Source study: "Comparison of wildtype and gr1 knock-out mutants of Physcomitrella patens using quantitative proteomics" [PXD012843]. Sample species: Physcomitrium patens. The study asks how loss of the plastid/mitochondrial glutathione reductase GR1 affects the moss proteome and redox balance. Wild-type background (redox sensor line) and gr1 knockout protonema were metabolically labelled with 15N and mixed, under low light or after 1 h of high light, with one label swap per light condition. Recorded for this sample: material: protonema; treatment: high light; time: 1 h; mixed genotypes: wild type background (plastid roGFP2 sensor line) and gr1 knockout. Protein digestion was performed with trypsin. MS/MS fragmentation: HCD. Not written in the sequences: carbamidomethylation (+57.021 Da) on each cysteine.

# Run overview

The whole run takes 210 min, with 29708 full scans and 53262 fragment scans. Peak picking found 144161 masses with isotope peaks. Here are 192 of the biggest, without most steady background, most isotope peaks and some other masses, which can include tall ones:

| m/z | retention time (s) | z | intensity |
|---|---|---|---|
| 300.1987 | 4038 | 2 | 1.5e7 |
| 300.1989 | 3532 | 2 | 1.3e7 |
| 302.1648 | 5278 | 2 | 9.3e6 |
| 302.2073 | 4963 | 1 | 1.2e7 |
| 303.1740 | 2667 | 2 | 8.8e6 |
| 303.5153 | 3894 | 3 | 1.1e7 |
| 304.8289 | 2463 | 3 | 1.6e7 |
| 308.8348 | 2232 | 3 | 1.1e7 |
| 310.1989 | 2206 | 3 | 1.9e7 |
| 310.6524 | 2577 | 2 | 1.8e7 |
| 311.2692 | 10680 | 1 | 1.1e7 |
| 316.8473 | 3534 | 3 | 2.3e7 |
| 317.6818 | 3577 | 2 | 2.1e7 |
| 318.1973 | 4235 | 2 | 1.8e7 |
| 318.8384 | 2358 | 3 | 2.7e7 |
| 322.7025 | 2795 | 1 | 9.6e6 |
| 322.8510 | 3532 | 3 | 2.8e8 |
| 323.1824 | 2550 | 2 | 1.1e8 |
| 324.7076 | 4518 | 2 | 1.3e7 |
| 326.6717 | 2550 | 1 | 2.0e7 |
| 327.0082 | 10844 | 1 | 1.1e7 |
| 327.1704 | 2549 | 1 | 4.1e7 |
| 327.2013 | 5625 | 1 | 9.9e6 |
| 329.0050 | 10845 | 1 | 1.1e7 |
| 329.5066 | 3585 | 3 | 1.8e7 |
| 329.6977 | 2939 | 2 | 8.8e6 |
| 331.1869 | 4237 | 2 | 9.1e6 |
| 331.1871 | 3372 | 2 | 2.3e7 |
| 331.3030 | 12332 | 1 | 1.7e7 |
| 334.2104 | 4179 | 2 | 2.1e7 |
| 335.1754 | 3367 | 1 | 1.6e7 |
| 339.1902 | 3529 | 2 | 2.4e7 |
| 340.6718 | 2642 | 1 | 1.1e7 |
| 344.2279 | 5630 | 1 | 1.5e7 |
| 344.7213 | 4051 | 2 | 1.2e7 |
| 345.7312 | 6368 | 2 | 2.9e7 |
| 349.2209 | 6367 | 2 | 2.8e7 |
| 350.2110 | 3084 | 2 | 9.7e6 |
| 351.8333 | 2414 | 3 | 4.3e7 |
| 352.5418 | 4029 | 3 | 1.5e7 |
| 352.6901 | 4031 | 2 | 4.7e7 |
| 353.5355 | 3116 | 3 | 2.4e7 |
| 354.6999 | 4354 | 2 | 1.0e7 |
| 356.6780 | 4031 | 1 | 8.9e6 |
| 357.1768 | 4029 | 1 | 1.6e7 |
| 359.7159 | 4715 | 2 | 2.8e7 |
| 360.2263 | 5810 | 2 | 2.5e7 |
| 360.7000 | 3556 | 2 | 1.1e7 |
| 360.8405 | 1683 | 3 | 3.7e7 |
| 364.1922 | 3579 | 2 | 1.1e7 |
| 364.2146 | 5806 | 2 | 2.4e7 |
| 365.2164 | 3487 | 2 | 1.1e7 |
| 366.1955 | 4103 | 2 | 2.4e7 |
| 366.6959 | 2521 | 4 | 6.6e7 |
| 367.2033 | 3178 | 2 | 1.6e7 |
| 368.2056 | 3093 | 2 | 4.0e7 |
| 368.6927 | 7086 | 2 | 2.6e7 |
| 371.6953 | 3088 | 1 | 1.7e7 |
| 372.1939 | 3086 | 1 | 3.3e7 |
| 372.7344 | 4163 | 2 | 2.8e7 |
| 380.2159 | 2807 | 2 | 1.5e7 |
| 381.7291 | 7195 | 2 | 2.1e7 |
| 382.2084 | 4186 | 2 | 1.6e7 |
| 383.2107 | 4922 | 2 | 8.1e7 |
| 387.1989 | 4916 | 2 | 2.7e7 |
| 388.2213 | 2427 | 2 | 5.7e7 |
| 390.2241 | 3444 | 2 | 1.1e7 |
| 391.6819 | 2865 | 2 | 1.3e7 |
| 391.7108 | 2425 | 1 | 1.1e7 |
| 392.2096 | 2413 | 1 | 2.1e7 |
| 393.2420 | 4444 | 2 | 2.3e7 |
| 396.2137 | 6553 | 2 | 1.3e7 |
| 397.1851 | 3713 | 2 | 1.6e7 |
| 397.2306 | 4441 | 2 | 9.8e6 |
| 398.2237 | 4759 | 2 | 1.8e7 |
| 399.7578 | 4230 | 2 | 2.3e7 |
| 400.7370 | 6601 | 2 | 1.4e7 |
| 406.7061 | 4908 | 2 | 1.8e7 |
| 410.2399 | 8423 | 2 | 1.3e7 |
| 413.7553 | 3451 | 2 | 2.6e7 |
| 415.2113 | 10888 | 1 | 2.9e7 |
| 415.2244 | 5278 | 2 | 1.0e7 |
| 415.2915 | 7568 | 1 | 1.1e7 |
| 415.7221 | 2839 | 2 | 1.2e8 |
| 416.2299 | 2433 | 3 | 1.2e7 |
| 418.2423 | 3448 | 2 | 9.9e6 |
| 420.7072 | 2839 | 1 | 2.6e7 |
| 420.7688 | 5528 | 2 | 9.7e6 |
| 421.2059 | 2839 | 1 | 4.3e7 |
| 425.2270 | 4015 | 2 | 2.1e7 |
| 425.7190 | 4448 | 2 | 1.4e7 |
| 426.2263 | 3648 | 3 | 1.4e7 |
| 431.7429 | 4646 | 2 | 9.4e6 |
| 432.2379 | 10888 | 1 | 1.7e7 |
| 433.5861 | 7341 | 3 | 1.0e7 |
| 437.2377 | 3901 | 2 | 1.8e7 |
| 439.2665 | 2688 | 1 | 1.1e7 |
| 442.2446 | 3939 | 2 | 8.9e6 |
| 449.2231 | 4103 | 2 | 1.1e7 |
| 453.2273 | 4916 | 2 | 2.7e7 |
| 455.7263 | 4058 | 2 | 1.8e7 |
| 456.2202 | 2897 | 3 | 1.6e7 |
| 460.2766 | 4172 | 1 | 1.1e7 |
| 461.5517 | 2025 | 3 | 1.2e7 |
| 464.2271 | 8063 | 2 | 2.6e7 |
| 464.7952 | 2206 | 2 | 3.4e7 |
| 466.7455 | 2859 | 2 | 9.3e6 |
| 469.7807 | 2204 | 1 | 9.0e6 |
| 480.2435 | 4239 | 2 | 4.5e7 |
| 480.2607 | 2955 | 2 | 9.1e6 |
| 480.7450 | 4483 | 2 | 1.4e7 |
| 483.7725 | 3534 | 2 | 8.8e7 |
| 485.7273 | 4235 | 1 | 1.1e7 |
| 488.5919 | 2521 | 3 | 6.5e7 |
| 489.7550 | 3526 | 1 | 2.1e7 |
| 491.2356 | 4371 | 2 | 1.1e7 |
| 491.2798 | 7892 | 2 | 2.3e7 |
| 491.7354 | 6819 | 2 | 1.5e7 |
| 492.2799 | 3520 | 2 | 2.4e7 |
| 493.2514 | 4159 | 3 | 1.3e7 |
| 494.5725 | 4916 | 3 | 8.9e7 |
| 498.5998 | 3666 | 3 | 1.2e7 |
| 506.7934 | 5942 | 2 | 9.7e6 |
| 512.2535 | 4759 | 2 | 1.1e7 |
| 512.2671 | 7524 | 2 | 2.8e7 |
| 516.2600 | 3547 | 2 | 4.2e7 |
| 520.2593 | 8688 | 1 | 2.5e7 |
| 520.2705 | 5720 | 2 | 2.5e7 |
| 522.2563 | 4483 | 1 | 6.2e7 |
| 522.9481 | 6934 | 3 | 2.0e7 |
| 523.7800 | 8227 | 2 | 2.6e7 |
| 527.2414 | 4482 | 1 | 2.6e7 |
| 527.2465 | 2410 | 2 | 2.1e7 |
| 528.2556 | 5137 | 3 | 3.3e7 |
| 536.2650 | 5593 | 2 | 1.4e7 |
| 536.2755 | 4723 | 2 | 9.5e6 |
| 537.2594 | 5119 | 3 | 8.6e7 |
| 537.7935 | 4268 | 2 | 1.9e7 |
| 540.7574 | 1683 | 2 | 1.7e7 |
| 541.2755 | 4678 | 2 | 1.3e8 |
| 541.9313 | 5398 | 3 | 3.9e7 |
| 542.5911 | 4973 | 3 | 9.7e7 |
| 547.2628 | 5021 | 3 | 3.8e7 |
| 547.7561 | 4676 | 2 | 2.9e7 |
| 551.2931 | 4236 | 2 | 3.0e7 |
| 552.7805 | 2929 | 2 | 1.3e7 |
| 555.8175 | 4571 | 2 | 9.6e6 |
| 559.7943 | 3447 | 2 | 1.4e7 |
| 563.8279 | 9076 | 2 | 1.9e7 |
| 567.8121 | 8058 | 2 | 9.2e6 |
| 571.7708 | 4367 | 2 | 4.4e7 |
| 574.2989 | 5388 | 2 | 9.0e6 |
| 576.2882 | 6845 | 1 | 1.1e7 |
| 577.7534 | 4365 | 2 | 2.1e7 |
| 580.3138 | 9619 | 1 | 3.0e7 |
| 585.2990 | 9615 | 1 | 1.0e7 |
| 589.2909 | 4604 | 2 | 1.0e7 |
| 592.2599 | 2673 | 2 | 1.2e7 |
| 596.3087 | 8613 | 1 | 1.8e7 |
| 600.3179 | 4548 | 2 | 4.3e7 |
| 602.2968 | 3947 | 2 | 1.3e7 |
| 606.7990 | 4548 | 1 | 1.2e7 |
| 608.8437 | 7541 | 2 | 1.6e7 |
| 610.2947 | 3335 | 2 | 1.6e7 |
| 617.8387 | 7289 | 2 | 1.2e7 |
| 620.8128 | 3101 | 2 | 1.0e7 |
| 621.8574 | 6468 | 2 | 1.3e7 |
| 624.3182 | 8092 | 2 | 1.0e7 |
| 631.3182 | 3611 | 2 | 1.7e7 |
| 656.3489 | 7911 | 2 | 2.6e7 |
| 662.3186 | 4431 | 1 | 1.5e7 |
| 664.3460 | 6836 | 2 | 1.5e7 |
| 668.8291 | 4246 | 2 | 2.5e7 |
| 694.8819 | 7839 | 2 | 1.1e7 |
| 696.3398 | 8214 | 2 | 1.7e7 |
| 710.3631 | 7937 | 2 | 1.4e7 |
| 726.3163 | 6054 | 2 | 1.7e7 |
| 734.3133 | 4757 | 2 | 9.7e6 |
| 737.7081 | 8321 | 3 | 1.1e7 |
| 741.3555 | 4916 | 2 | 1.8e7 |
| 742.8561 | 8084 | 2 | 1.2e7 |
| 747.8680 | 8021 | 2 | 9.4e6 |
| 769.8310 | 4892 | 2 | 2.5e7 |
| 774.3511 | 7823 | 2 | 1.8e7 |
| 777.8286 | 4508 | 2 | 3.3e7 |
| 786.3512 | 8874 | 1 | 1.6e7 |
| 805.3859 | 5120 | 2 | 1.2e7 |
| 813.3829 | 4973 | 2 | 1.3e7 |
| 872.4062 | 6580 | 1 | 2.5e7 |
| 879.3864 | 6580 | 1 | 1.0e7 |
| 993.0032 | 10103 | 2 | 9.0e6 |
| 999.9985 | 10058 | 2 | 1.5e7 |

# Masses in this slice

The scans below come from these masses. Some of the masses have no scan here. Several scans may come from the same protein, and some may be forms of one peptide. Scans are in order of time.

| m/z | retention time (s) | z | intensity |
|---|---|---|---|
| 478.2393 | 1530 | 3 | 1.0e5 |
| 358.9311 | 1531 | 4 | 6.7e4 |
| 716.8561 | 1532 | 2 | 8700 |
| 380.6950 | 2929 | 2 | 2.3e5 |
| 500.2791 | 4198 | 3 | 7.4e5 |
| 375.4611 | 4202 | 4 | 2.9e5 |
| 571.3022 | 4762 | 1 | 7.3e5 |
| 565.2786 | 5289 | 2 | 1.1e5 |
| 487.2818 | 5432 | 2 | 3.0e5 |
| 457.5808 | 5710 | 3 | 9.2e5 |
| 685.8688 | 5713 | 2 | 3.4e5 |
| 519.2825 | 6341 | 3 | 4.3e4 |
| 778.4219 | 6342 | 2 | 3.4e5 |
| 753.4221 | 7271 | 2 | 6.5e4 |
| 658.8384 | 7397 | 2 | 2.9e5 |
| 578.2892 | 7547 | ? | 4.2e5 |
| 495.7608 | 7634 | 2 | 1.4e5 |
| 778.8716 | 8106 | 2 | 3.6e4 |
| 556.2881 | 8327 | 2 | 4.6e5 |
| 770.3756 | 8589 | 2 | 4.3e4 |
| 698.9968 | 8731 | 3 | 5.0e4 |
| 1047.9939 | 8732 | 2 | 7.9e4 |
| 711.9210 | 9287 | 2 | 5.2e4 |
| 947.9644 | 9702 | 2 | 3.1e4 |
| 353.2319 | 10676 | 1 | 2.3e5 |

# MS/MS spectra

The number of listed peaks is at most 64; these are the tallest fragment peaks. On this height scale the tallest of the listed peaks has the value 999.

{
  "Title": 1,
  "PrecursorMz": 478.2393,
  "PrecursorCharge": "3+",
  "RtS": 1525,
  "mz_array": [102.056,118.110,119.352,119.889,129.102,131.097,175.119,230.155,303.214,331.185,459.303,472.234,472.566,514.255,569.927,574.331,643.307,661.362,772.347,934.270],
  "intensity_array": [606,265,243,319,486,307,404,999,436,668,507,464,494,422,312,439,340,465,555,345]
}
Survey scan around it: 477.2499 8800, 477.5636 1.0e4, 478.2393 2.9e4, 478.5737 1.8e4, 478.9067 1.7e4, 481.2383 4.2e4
Possible identities: {"IRDEEESDGVKR": "almost certain"}
From: Uncharacterized protein (LOC112273701, A0A2K1IUQ1)
Matched peaks: 102.056 -> imm(E), 175.119 -> y1+, 230.155 -> y4++, 303.214 -> y2+, 331.185 -> y6++, 459.303 -> y4+, 472.234 -> p-H2O+++, 472.566 -> p-NH3+++, 574.331 -> y5+, 643.307 -> b5+, 661.362 -> y6+, 772.347 -> b6+

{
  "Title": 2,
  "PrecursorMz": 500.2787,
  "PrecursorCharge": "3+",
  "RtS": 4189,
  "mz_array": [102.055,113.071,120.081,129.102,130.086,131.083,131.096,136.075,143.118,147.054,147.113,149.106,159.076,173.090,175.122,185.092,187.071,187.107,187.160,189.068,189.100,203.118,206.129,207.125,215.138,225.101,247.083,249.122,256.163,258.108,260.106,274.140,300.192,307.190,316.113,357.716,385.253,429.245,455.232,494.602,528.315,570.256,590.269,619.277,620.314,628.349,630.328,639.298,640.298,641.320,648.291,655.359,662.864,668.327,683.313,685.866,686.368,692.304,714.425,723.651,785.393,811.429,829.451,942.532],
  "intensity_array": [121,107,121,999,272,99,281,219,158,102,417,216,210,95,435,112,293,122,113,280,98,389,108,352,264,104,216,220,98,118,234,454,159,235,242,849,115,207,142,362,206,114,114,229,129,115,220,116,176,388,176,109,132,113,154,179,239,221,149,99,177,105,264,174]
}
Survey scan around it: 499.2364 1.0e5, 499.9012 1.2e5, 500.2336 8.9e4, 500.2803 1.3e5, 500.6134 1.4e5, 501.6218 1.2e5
Possible identities: {"KDAELLDSRPNIK": "almost certain"}
From: TCHQD class glutathione S-transferase (TCHQD5, K9Y428)
Matched peaks: 102.055 -> imm(E), 129.102 -> y1-H2O+, 130.086 -> y1-NH3+, 147.113 -> y1+, 316.113 -> internal DAE, 357.716 -> y6++, 455.232 -> internal SRPN, 494.602 -> p-NH3+++, 528.315 -> y9++, 620.314 -> b11++, 628.349 -> y11++, 685.866 -> y12++, 686.368 -> y12++ iso1, 714.425 -> y6+, 785.393 -> b7+, 811.429 -> y7-H2O+, 829.451 -> y7+, 942.532 -> y8+

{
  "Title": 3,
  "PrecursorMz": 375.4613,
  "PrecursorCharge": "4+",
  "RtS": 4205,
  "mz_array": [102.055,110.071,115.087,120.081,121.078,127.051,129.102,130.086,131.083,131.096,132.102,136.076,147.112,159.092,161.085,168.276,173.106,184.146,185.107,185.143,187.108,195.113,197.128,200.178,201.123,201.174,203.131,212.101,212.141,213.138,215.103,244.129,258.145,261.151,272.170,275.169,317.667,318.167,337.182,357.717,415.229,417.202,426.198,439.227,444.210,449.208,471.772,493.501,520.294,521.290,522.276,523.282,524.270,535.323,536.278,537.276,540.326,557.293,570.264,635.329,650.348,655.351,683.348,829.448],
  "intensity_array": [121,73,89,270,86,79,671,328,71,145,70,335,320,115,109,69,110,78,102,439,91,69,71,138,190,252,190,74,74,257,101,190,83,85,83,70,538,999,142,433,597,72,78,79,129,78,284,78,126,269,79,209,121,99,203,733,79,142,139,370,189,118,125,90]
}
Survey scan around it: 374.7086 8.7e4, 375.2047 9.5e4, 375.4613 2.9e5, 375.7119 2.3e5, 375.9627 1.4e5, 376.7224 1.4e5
The same neutral mass as scan 2, at another charge and at about the same time. The peaks in common include that scan's y1+, y6++ and y7+.
Possible identities: {"KDAELLDSRPNIK": "almost certain"}
From: TCHQD class glutathione S-transferase (TCHQD5, K9Y428)
Matched peaks: 102.055 -> imm(E), 129.102 -> y1-H2O+, 130.086 -> y1-NH3+, 147.112 -> y1+, 244.129 -> b2+, 357.717 -> y6++, 415.229 -> y7++, 426.198 -> b4-H2O+, 444.210 -> b4+, 471.772 -> y8++, 557.293 -> b5+, 829.448 -> y7+

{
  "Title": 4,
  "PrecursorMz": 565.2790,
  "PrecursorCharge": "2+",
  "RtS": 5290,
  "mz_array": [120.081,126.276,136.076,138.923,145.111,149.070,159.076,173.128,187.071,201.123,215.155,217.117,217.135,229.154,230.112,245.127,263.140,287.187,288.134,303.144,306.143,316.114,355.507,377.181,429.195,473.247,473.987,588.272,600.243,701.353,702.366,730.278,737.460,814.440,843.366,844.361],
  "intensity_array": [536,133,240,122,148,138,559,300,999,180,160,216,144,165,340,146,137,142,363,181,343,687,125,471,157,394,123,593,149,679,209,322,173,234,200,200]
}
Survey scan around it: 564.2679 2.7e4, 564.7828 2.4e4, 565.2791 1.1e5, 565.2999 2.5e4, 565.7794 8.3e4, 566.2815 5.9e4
Possible identities: {"DAELLDSRPN": "almost certain"}
From: TCHQD class glutathione S-transferase (TCHQD5, K9Y428)
Matched peaks: 159.076 -> a2+, 187.071 -> b2+, 230.112 -> y2+, 316.114 -> b3+, 429.195 -> b4+, 473.247 -> y4+, 588.272 -> y5+, 701.353 -> y6+, 814.440 -> y7+

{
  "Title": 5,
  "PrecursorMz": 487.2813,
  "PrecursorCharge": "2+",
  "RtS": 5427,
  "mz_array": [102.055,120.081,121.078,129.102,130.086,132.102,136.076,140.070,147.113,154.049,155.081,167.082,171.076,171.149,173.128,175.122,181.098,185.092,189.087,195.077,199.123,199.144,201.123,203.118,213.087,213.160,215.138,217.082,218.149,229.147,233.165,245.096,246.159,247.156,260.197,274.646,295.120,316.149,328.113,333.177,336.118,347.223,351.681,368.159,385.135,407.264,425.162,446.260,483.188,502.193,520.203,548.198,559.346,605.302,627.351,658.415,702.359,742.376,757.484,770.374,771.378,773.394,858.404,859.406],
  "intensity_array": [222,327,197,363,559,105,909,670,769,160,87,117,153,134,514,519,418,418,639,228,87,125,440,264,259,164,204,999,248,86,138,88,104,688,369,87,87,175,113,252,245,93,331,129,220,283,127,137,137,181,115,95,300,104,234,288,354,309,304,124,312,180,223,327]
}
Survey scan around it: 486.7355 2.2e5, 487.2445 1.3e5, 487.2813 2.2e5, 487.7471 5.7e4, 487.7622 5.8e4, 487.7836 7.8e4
Possible identities: {"SEVVIIDAK": "almost certain"}
From: carotenoid 9,10-dioxygenase (LOC112275097, A9RJA4)
Matched peaks: 102.055 -> imm(E), 129.102 -> y1-H2O+, 130.086 -> y1-NH3+, 147.113 -> y1+, 189.087 -> a2+, 201.123 -> y2-NH3+, 217.082 -> b2+, 218.149 -> y2+, 316.149 -> b3+, 333.177 -> y3+, 446.260 -> y4+, 559.346 -> y5+, 658.415 -> y6+, 757.484 -> y7+

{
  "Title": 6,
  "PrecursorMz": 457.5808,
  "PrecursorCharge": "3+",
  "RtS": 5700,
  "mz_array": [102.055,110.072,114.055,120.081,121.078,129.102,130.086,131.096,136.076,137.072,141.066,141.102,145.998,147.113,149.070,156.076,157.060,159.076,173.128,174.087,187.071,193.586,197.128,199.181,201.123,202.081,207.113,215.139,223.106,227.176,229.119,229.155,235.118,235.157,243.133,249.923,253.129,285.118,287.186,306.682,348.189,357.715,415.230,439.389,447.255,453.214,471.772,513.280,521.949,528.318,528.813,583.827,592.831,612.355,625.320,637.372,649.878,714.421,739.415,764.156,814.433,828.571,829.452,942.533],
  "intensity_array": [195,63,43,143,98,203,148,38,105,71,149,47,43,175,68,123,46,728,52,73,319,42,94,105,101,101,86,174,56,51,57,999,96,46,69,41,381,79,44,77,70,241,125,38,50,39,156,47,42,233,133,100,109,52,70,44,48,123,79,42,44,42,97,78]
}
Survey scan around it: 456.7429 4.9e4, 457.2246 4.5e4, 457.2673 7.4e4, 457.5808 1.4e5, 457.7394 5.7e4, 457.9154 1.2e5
Against scan 2, this peptide measures about 128.09 Da lighter. The peaks in common include scan 2's y1+, y6+, y6++, y7+, y8+ and y9++.
Possible identities: {"DAELLDSRPNIK": "almost certain"}
From: TCHQD class glutathione S-transferase (TCHQD5, K9Y428)
Matched peaks: 102.055 -> imm(E), 129.102 -> y1-H2O+, 130.086 -> y1-NH3+, 147.113 -> y1+, 159.076 -> a2+, 187.071 -> b2+, 357.715 -> y6++, 415.230 -> y7++, 471.772 -> y8++, 528.318 -> y9++, 583.827 -> y10-H2O++, 592.831 -> y10++, 714.421 -> y6+, 829.452 -> y7+, 942.533 -> y8+

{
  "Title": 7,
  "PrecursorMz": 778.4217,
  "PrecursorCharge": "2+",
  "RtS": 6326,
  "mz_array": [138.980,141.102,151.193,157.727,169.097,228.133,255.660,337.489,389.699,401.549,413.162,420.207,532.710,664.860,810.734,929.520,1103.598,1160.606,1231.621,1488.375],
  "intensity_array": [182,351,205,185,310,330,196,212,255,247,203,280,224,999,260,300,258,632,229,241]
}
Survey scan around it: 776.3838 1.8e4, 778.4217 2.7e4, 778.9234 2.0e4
Possible identities: {"LNPAGSSPTLVVGSEK": "highly likely"}
From: TCHQD class glutathione S-transferase (TCHQD5, K9Y428)
Matched peaks: 141.102 -> internal PA-CO, 169.097 -> internal PA, 228.133 -> b2+, 420.207 -> y4+, 664.860 -> y14++, 929.520 -> y9+, 1103.598 -> y11+, 1160.606 -> y12+

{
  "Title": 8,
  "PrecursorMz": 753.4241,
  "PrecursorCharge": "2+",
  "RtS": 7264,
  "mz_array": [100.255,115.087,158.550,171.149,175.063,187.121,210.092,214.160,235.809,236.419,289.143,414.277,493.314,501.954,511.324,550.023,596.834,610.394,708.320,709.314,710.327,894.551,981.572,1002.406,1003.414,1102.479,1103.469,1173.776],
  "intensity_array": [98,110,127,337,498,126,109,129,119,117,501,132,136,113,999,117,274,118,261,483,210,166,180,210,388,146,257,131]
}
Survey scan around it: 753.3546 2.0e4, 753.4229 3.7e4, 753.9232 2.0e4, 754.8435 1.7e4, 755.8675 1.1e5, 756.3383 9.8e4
Possible identities: {"VVDPNSGNIVPPGIK": "highly likely"}
From: AMP-dependent synthetase/ligase domain-containing protein (LOC112275998, A0A2K1IJR4)
Matched peaks: 171.149 -> a2+, 414.277 -> y4+, 511.324 -> y5+, 596.834 -> y12++, 610.394 -> y6+, 894.551 -> y9+, 981.572 -> y10+

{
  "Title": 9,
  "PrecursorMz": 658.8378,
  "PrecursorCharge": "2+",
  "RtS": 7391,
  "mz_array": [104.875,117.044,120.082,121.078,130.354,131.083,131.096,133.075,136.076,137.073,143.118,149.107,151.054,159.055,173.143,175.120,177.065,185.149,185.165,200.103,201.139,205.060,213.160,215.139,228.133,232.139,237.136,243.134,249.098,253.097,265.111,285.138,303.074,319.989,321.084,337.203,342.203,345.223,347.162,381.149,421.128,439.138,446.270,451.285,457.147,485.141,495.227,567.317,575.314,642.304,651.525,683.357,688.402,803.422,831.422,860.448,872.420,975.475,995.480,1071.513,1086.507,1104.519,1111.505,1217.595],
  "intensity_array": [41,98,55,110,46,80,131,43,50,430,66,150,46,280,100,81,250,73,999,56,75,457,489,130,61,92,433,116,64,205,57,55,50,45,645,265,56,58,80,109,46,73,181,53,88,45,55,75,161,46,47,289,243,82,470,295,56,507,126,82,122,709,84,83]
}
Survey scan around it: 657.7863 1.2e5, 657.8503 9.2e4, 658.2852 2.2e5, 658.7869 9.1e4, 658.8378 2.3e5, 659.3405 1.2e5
Possible identities: {"VLEDGDLETLGR": "almost certain"}
From: carotenoid 9,10-dioxygenase (LOC112275097, A9RJA4)
Matched peaks: 175.120 -> y1+, 185.165 -> a2+, 213.160 -> b2+, 232.139 -> y2+, 342.203 -> b3+, 345.223 -> y3+, 446.270 -> y4+, 575.314 -> y5+, 688.402 -> y6+, 803.422 -> y7+, 860.448 -> y8+, 975.475 -> y9+, 1086.507 -> y10-H2O+, 1104.519 -> y10+, 1217.595 -> y11+

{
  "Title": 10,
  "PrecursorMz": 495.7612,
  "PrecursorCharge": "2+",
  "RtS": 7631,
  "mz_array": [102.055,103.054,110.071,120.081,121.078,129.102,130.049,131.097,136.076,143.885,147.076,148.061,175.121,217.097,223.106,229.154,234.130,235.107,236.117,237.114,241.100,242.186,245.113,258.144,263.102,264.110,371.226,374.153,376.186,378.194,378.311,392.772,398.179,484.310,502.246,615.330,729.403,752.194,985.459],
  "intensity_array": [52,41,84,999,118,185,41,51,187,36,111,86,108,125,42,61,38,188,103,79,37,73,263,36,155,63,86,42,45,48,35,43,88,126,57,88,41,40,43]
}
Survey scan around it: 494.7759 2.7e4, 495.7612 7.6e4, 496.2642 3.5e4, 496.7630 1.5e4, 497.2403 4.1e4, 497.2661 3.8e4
Possible identities: {"FDLLKEPE": "almost certain"}
From: carotenoid 9,10-dioxygenase (LOC112275097, A9RJA4)
Matched peaks: 102.055 -> imm(E), 120.081 -> imm(F), 130.049 -> y1-H2O+, 148.061 -> y1+, 235.107 -> a2+, 242.186 -> internal LK, 245.113 -> y2+, 258.144 -> internal KE, 263.102 -> b2+, 371.226 -> internal LKE, 374.153 -> y3+, 376.186 -> b3+, 484.310 -> internal LLKE, 502.246 -> y4+, 615.330 -> y5+

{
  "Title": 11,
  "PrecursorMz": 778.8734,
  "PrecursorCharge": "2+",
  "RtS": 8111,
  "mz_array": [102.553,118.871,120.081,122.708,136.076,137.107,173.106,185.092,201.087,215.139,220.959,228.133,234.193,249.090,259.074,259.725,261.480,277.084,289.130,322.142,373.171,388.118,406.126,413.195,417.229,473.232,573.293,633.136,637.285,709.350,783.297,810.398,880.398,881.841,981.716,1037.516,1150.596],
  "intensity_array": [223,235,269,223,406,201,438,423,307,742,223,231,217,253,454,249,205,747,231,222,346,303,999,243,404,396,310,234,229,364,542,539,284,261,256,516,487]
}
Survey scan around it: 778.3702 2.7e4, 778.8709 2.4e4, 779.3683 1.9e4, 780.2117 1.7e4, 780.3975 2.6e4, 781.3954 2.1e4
Possible identities: {"M(+15.99)EEINLTTAADGFK with an M+1 precursor": "highly likely"}
From: carotenoid 9,10-dioxygenase (LOC112275097, A9RJA4)
Matched peaks: 120.081 -> imm(F), 249.090 -> a2+, 259.074 -> b2-H2O+, 277.084 -> b2+, 388.118 -> b3-H2O+, 406.126 -> b3+, 709.350 -> y7+, 810.398 -> y8+, 1037.516 -> y10+, 1150.596 -> y11+

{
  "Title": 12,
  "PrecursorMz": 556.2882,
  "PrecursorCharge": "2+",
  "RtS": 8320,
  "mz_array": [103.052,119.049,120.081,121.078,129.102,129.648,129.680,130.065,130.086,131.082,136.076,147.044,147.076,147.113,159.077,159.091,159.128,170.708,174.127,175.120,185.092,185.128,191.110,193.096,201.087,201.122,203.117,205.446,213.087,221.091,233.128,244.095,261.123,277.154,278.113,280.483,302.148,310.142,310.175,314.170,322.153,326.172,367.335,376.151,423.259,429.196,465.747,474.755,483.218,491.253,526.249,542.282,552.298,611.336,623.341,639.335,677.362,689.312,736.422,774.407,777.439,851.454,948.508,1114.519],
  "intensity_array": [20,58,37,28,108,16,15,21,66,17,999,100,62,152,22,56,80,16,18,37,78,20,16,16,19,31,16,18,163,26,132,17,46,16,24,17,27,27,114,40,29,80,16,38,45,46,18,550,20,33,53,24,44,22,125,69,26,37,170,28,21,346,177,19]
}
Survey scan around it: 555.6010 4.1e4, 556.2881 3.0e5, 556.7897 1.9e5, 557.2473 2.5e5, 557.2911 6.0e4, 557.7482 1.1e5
Possible identities: {"YPDLAELYK": "almost certain"}
From: TCHQD class glutathione S-transferase (TCHQD5, K9Y428)
Matched peaks: 129.102 -> y1-H2O+, 130.086 -> y1-NH3+, 136.076 -> imm(Y), 147.113 -> y1+, 185.092 -> internal PD-CO, 185.128 -> internal LA, 201.087 -> internal AE, 213.087 -> internal PD, 233.128 -> a2+, 261.123 -> b2+, 277.154 -> internal LY, 310.175 -> y2+, 314.170 -> internal LAE, 326.172 -> internal PDL, 376.151 -> b3+, 423.259 -> y3+, 429.196 -> internal DLAE, 465.747 -> y8-H2O++, 474.755 -> y8++, 526.249 -> internal PDLAE, 552.298 -> y4+, 623.341 -> y5+, 639.335 -> internal PDLAEL, 689.312 -> b6+, 736.422 -> y6+, 851.454 -> y7+, 948.508 -> y8+

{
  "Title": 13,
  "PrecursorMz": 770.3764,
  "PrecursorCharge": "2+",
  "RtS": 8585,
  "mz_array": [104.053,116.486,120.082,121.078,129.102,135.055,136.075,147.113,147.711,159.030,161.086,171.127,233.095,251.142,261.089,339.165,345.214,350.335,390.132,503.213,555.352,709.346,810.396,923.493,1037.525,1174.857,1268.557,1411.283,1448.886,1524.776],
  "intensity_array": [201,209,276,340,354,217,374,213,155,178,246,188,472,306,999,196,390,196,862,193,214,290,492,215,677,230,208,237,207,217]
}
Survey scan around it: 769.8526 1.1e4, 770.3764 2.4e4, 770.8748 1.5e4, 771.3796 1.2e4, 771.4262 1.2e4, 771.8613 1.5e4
Possible identities: {"MEEINLTTAADGFK": "almost certain"}
From: carotenoid 9,10-dioxygenase (LOC112275097, A9RJA4)
Matched peaks: 104.053 -> imm(M), 120.082 -> imm(F), 129.102 -> y1-H2O+, 147.113 -> y1+, 233.095 -> a2+, 261.089 -> b2+, 390.132 -> b3+, 503.213 -> b4+, 709.346 -> y7+, 810.396 -> y8+, 923.493 -> y9+, 1037.525 -> y10+

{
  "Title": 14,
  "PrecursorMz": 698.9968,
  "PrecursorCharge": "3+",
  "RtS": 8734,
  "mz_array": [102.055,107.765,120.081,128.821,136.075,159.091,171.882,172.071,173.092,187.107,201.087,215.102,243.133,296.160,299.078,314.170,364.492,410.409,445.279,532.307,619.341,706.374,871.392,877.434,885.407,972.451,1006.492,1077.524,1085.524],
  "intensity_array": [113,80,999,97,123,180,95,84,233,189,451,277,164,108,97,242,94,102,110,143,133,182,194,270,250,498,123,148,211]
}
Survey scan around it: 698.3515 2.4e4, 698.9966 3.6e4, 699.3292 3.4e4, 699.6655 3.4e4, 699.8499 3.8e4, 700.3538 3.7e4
Possible identities: {"VDAWDGNLFAEGNSSSGAAVK": "highly likely"}
From: TCHQD class glutathione S-transferase (TCHQD5, K9Y428)
Matched peaks: 102.055 -> imm(E), 120.081 -> imm(F), 159.091 -> imm(W), 172.071 -> internal GN, 173.092 -> internal AE-CO, 187.107 -> a2+, 201.087 -> internal AE, 215.102 -> b2+, 445.279 -> y5+, 532.307 -> y6+, 619.341 -> y7+, 706.374 -> y8+, 871.392 -> b8+, 877.434 -> y10+, 1006.492 -> y11+, 1077.524 -> y12+

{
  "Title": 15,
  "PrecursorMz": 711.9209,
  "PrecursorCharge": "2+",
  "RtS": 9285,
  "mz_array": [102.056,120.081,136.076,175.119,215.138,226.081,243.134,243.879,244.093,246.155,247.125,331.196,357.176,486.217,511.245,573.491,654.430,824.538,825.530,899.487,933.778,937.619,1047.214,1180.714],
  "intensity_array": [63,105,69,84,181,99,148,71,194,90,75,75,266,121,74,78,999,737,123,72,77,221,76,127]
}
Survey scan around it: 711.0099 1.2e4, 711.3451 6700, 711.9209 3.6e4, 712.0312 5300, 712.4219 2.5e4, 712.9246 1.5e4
Possible identities: {"LENELGIPIVVAR": "almost certain"}
From: Light-independent protochlorophyllide reductase subunit N (chlN, Q6YXP4)
Matched peaks: 102.056 -> imm(E), 175.119 -> y1+, 215.138 -> a2+, 226.081 -> internal EN-H2O, 243.134 -> b2+, 244.093 -> internal EN, 246.155 -> y2+, 357.176 -> b3+, 486.217 -> b4+, 654.430 -> y6+, 824.538 -> y8+, 937.619 -> y9+, 1180.714 -> y11+

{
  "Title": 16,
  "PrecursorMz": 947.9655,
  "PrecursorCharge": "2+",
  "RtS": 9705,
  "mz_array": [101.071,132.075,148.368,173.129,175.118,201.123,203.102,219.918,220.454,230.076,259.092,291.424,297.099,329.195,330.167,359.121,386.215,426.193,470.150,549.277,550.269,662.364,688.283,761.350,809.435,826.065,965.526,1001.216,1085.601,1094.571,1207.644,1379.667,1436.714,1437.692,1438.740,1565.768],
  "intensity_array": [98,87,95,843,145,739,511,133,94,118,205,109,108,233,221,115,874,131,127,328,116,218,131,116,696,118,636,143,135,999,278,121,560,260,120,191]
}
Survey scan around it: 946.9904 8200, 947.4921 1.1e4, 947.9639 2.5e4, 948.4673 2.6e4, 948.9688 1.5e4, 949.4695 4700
Possible identities: {"SLEEGGDIEGVFLYGPGR": "almost certain"}
From: carotenoid 9,10-dioxygenase (LOC112275097, A9RJA4)
Matched peaks: 173.129 -> a2+, 175.118 -> y1+, 201.123 -> b2+, 230.076 -> internal GGD, 259.092 -> internal EE, 329.195 -> y3+, 330.167 -> b3+, 359.121 -> internal EGGD, 386.215 -> y4+, 549.277 -> y5+, 662.364 -> y6+, 688.283 -> b7+, 809.435 -> y7+, 965.526 -> y9+, 1094.571 -> y10+, 1207.644 -> y11+, 1436.714 -> y14+, 1565.768 -> y15+

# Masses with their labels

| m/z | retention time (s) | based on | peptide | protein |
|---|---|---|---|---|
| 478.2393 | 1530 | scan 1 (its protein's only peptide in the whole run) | IRDEEESDGVKR | Uncharacterized protein (A0A2K1IUQ1) (rests on one peptide) |
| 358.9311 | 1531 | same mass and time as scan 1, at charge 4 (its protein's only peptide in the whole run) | IRDEEESDGVKR | Uncharacterized protein (A0A2K1IUQ1) (rests on one peptide) |
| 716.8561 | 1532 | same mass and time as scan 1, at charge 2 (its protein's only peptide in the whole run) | IRDEEESDGVKR | Uncharacterized protein (A0A2K1IUQ1) (rests on one peptide) |
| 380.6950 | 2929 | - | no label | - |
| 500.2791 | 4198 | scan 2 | KDAELLDSRPNIK | TCHQD5 |
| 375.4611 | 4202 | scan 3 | KDAELLDSRPNIK | TCHQD5 |
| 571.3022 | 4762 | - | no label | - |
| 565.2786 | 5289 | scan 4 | DAELLDSRPN | TCHQD5 |
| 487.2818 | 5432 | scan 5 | SEVVIIDAK | carotenoid 9,10-dioxygenase (A9RJA4) |
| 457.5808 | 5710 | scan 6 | DAELLDSRPNIK | TCHQD5 |
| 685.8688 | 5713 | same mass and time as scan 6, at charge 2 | DAELLDSRPNIK | TCHQD5 |
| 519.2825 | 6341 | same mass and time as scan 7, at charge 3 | LNPAGSSPTLVVGSEK | TCHQD5 |
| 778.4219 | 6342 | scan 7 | LNPAGSSPTLVVGSEK | TCHQD5 |
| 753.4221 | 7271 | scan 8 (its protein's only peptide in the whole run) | VVDPNSGNIVPPGIK | AMP-dependent synthetase/ligase domain-containing protein (A0A2K1IJR4) (rests on one peptide) |
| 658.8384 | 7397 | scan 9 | VLEDGDLETLGR | carotenoid 9,10-dioxygenase (A9RJA4) |
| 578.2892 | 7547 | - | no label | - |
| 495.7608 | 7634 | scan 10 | FDLLKEPE | carotenoid 9,10-dioxygenase (A9RJA4) |
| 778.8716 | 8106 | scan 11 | M(+15.99)EEINLTTAADGFK with an M+1 precursor | carotenoid 9,10-dioxygenase (A9RJA4) |
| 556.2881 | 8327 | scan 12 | YPDLAELYK | TCHQD5 |
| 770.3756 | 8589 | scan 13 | MEEINLTTAADGFK | carotenoid 9,10-dioxygenase (A9RJA4) |
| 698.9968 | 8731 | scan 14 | VDAWDGNLFAEGNSSSGAAVK | TCHQD5 |
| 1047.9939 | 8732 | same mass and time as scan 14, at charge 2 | VDAWDGNLFAEGNSSSGAAVK | TCHQD5 |
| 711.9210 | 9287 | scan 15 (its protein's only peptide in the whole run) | LENELGIPIVVAR | chlN (rests on one peptide) |
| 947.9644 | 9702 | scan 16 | SLEEGGDIEGVFLYGPGR | carotenoid 9,10-dioxygenase (A9RJA4) |
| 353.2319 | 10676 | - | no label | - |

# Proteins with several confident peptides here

- Scans 2, 3, 4, 6, 7, 12 and 14: 6 peptides of TCHQD class glutathione S-transferase (TCHQD5, K9Y428). These scans cover residues 168-183, 218-238, 255-263 and 330-342 of its 387 residues.
- Scans 5, 9, 10, 11, 13 and 16: 5 peptides of carotenoid 9,10-dioxygenase (LOC112275097, A9RJA4). These scans cover residues 195-206, 353-366, 432-439, 444-461 and 496-504 of its 538 residues.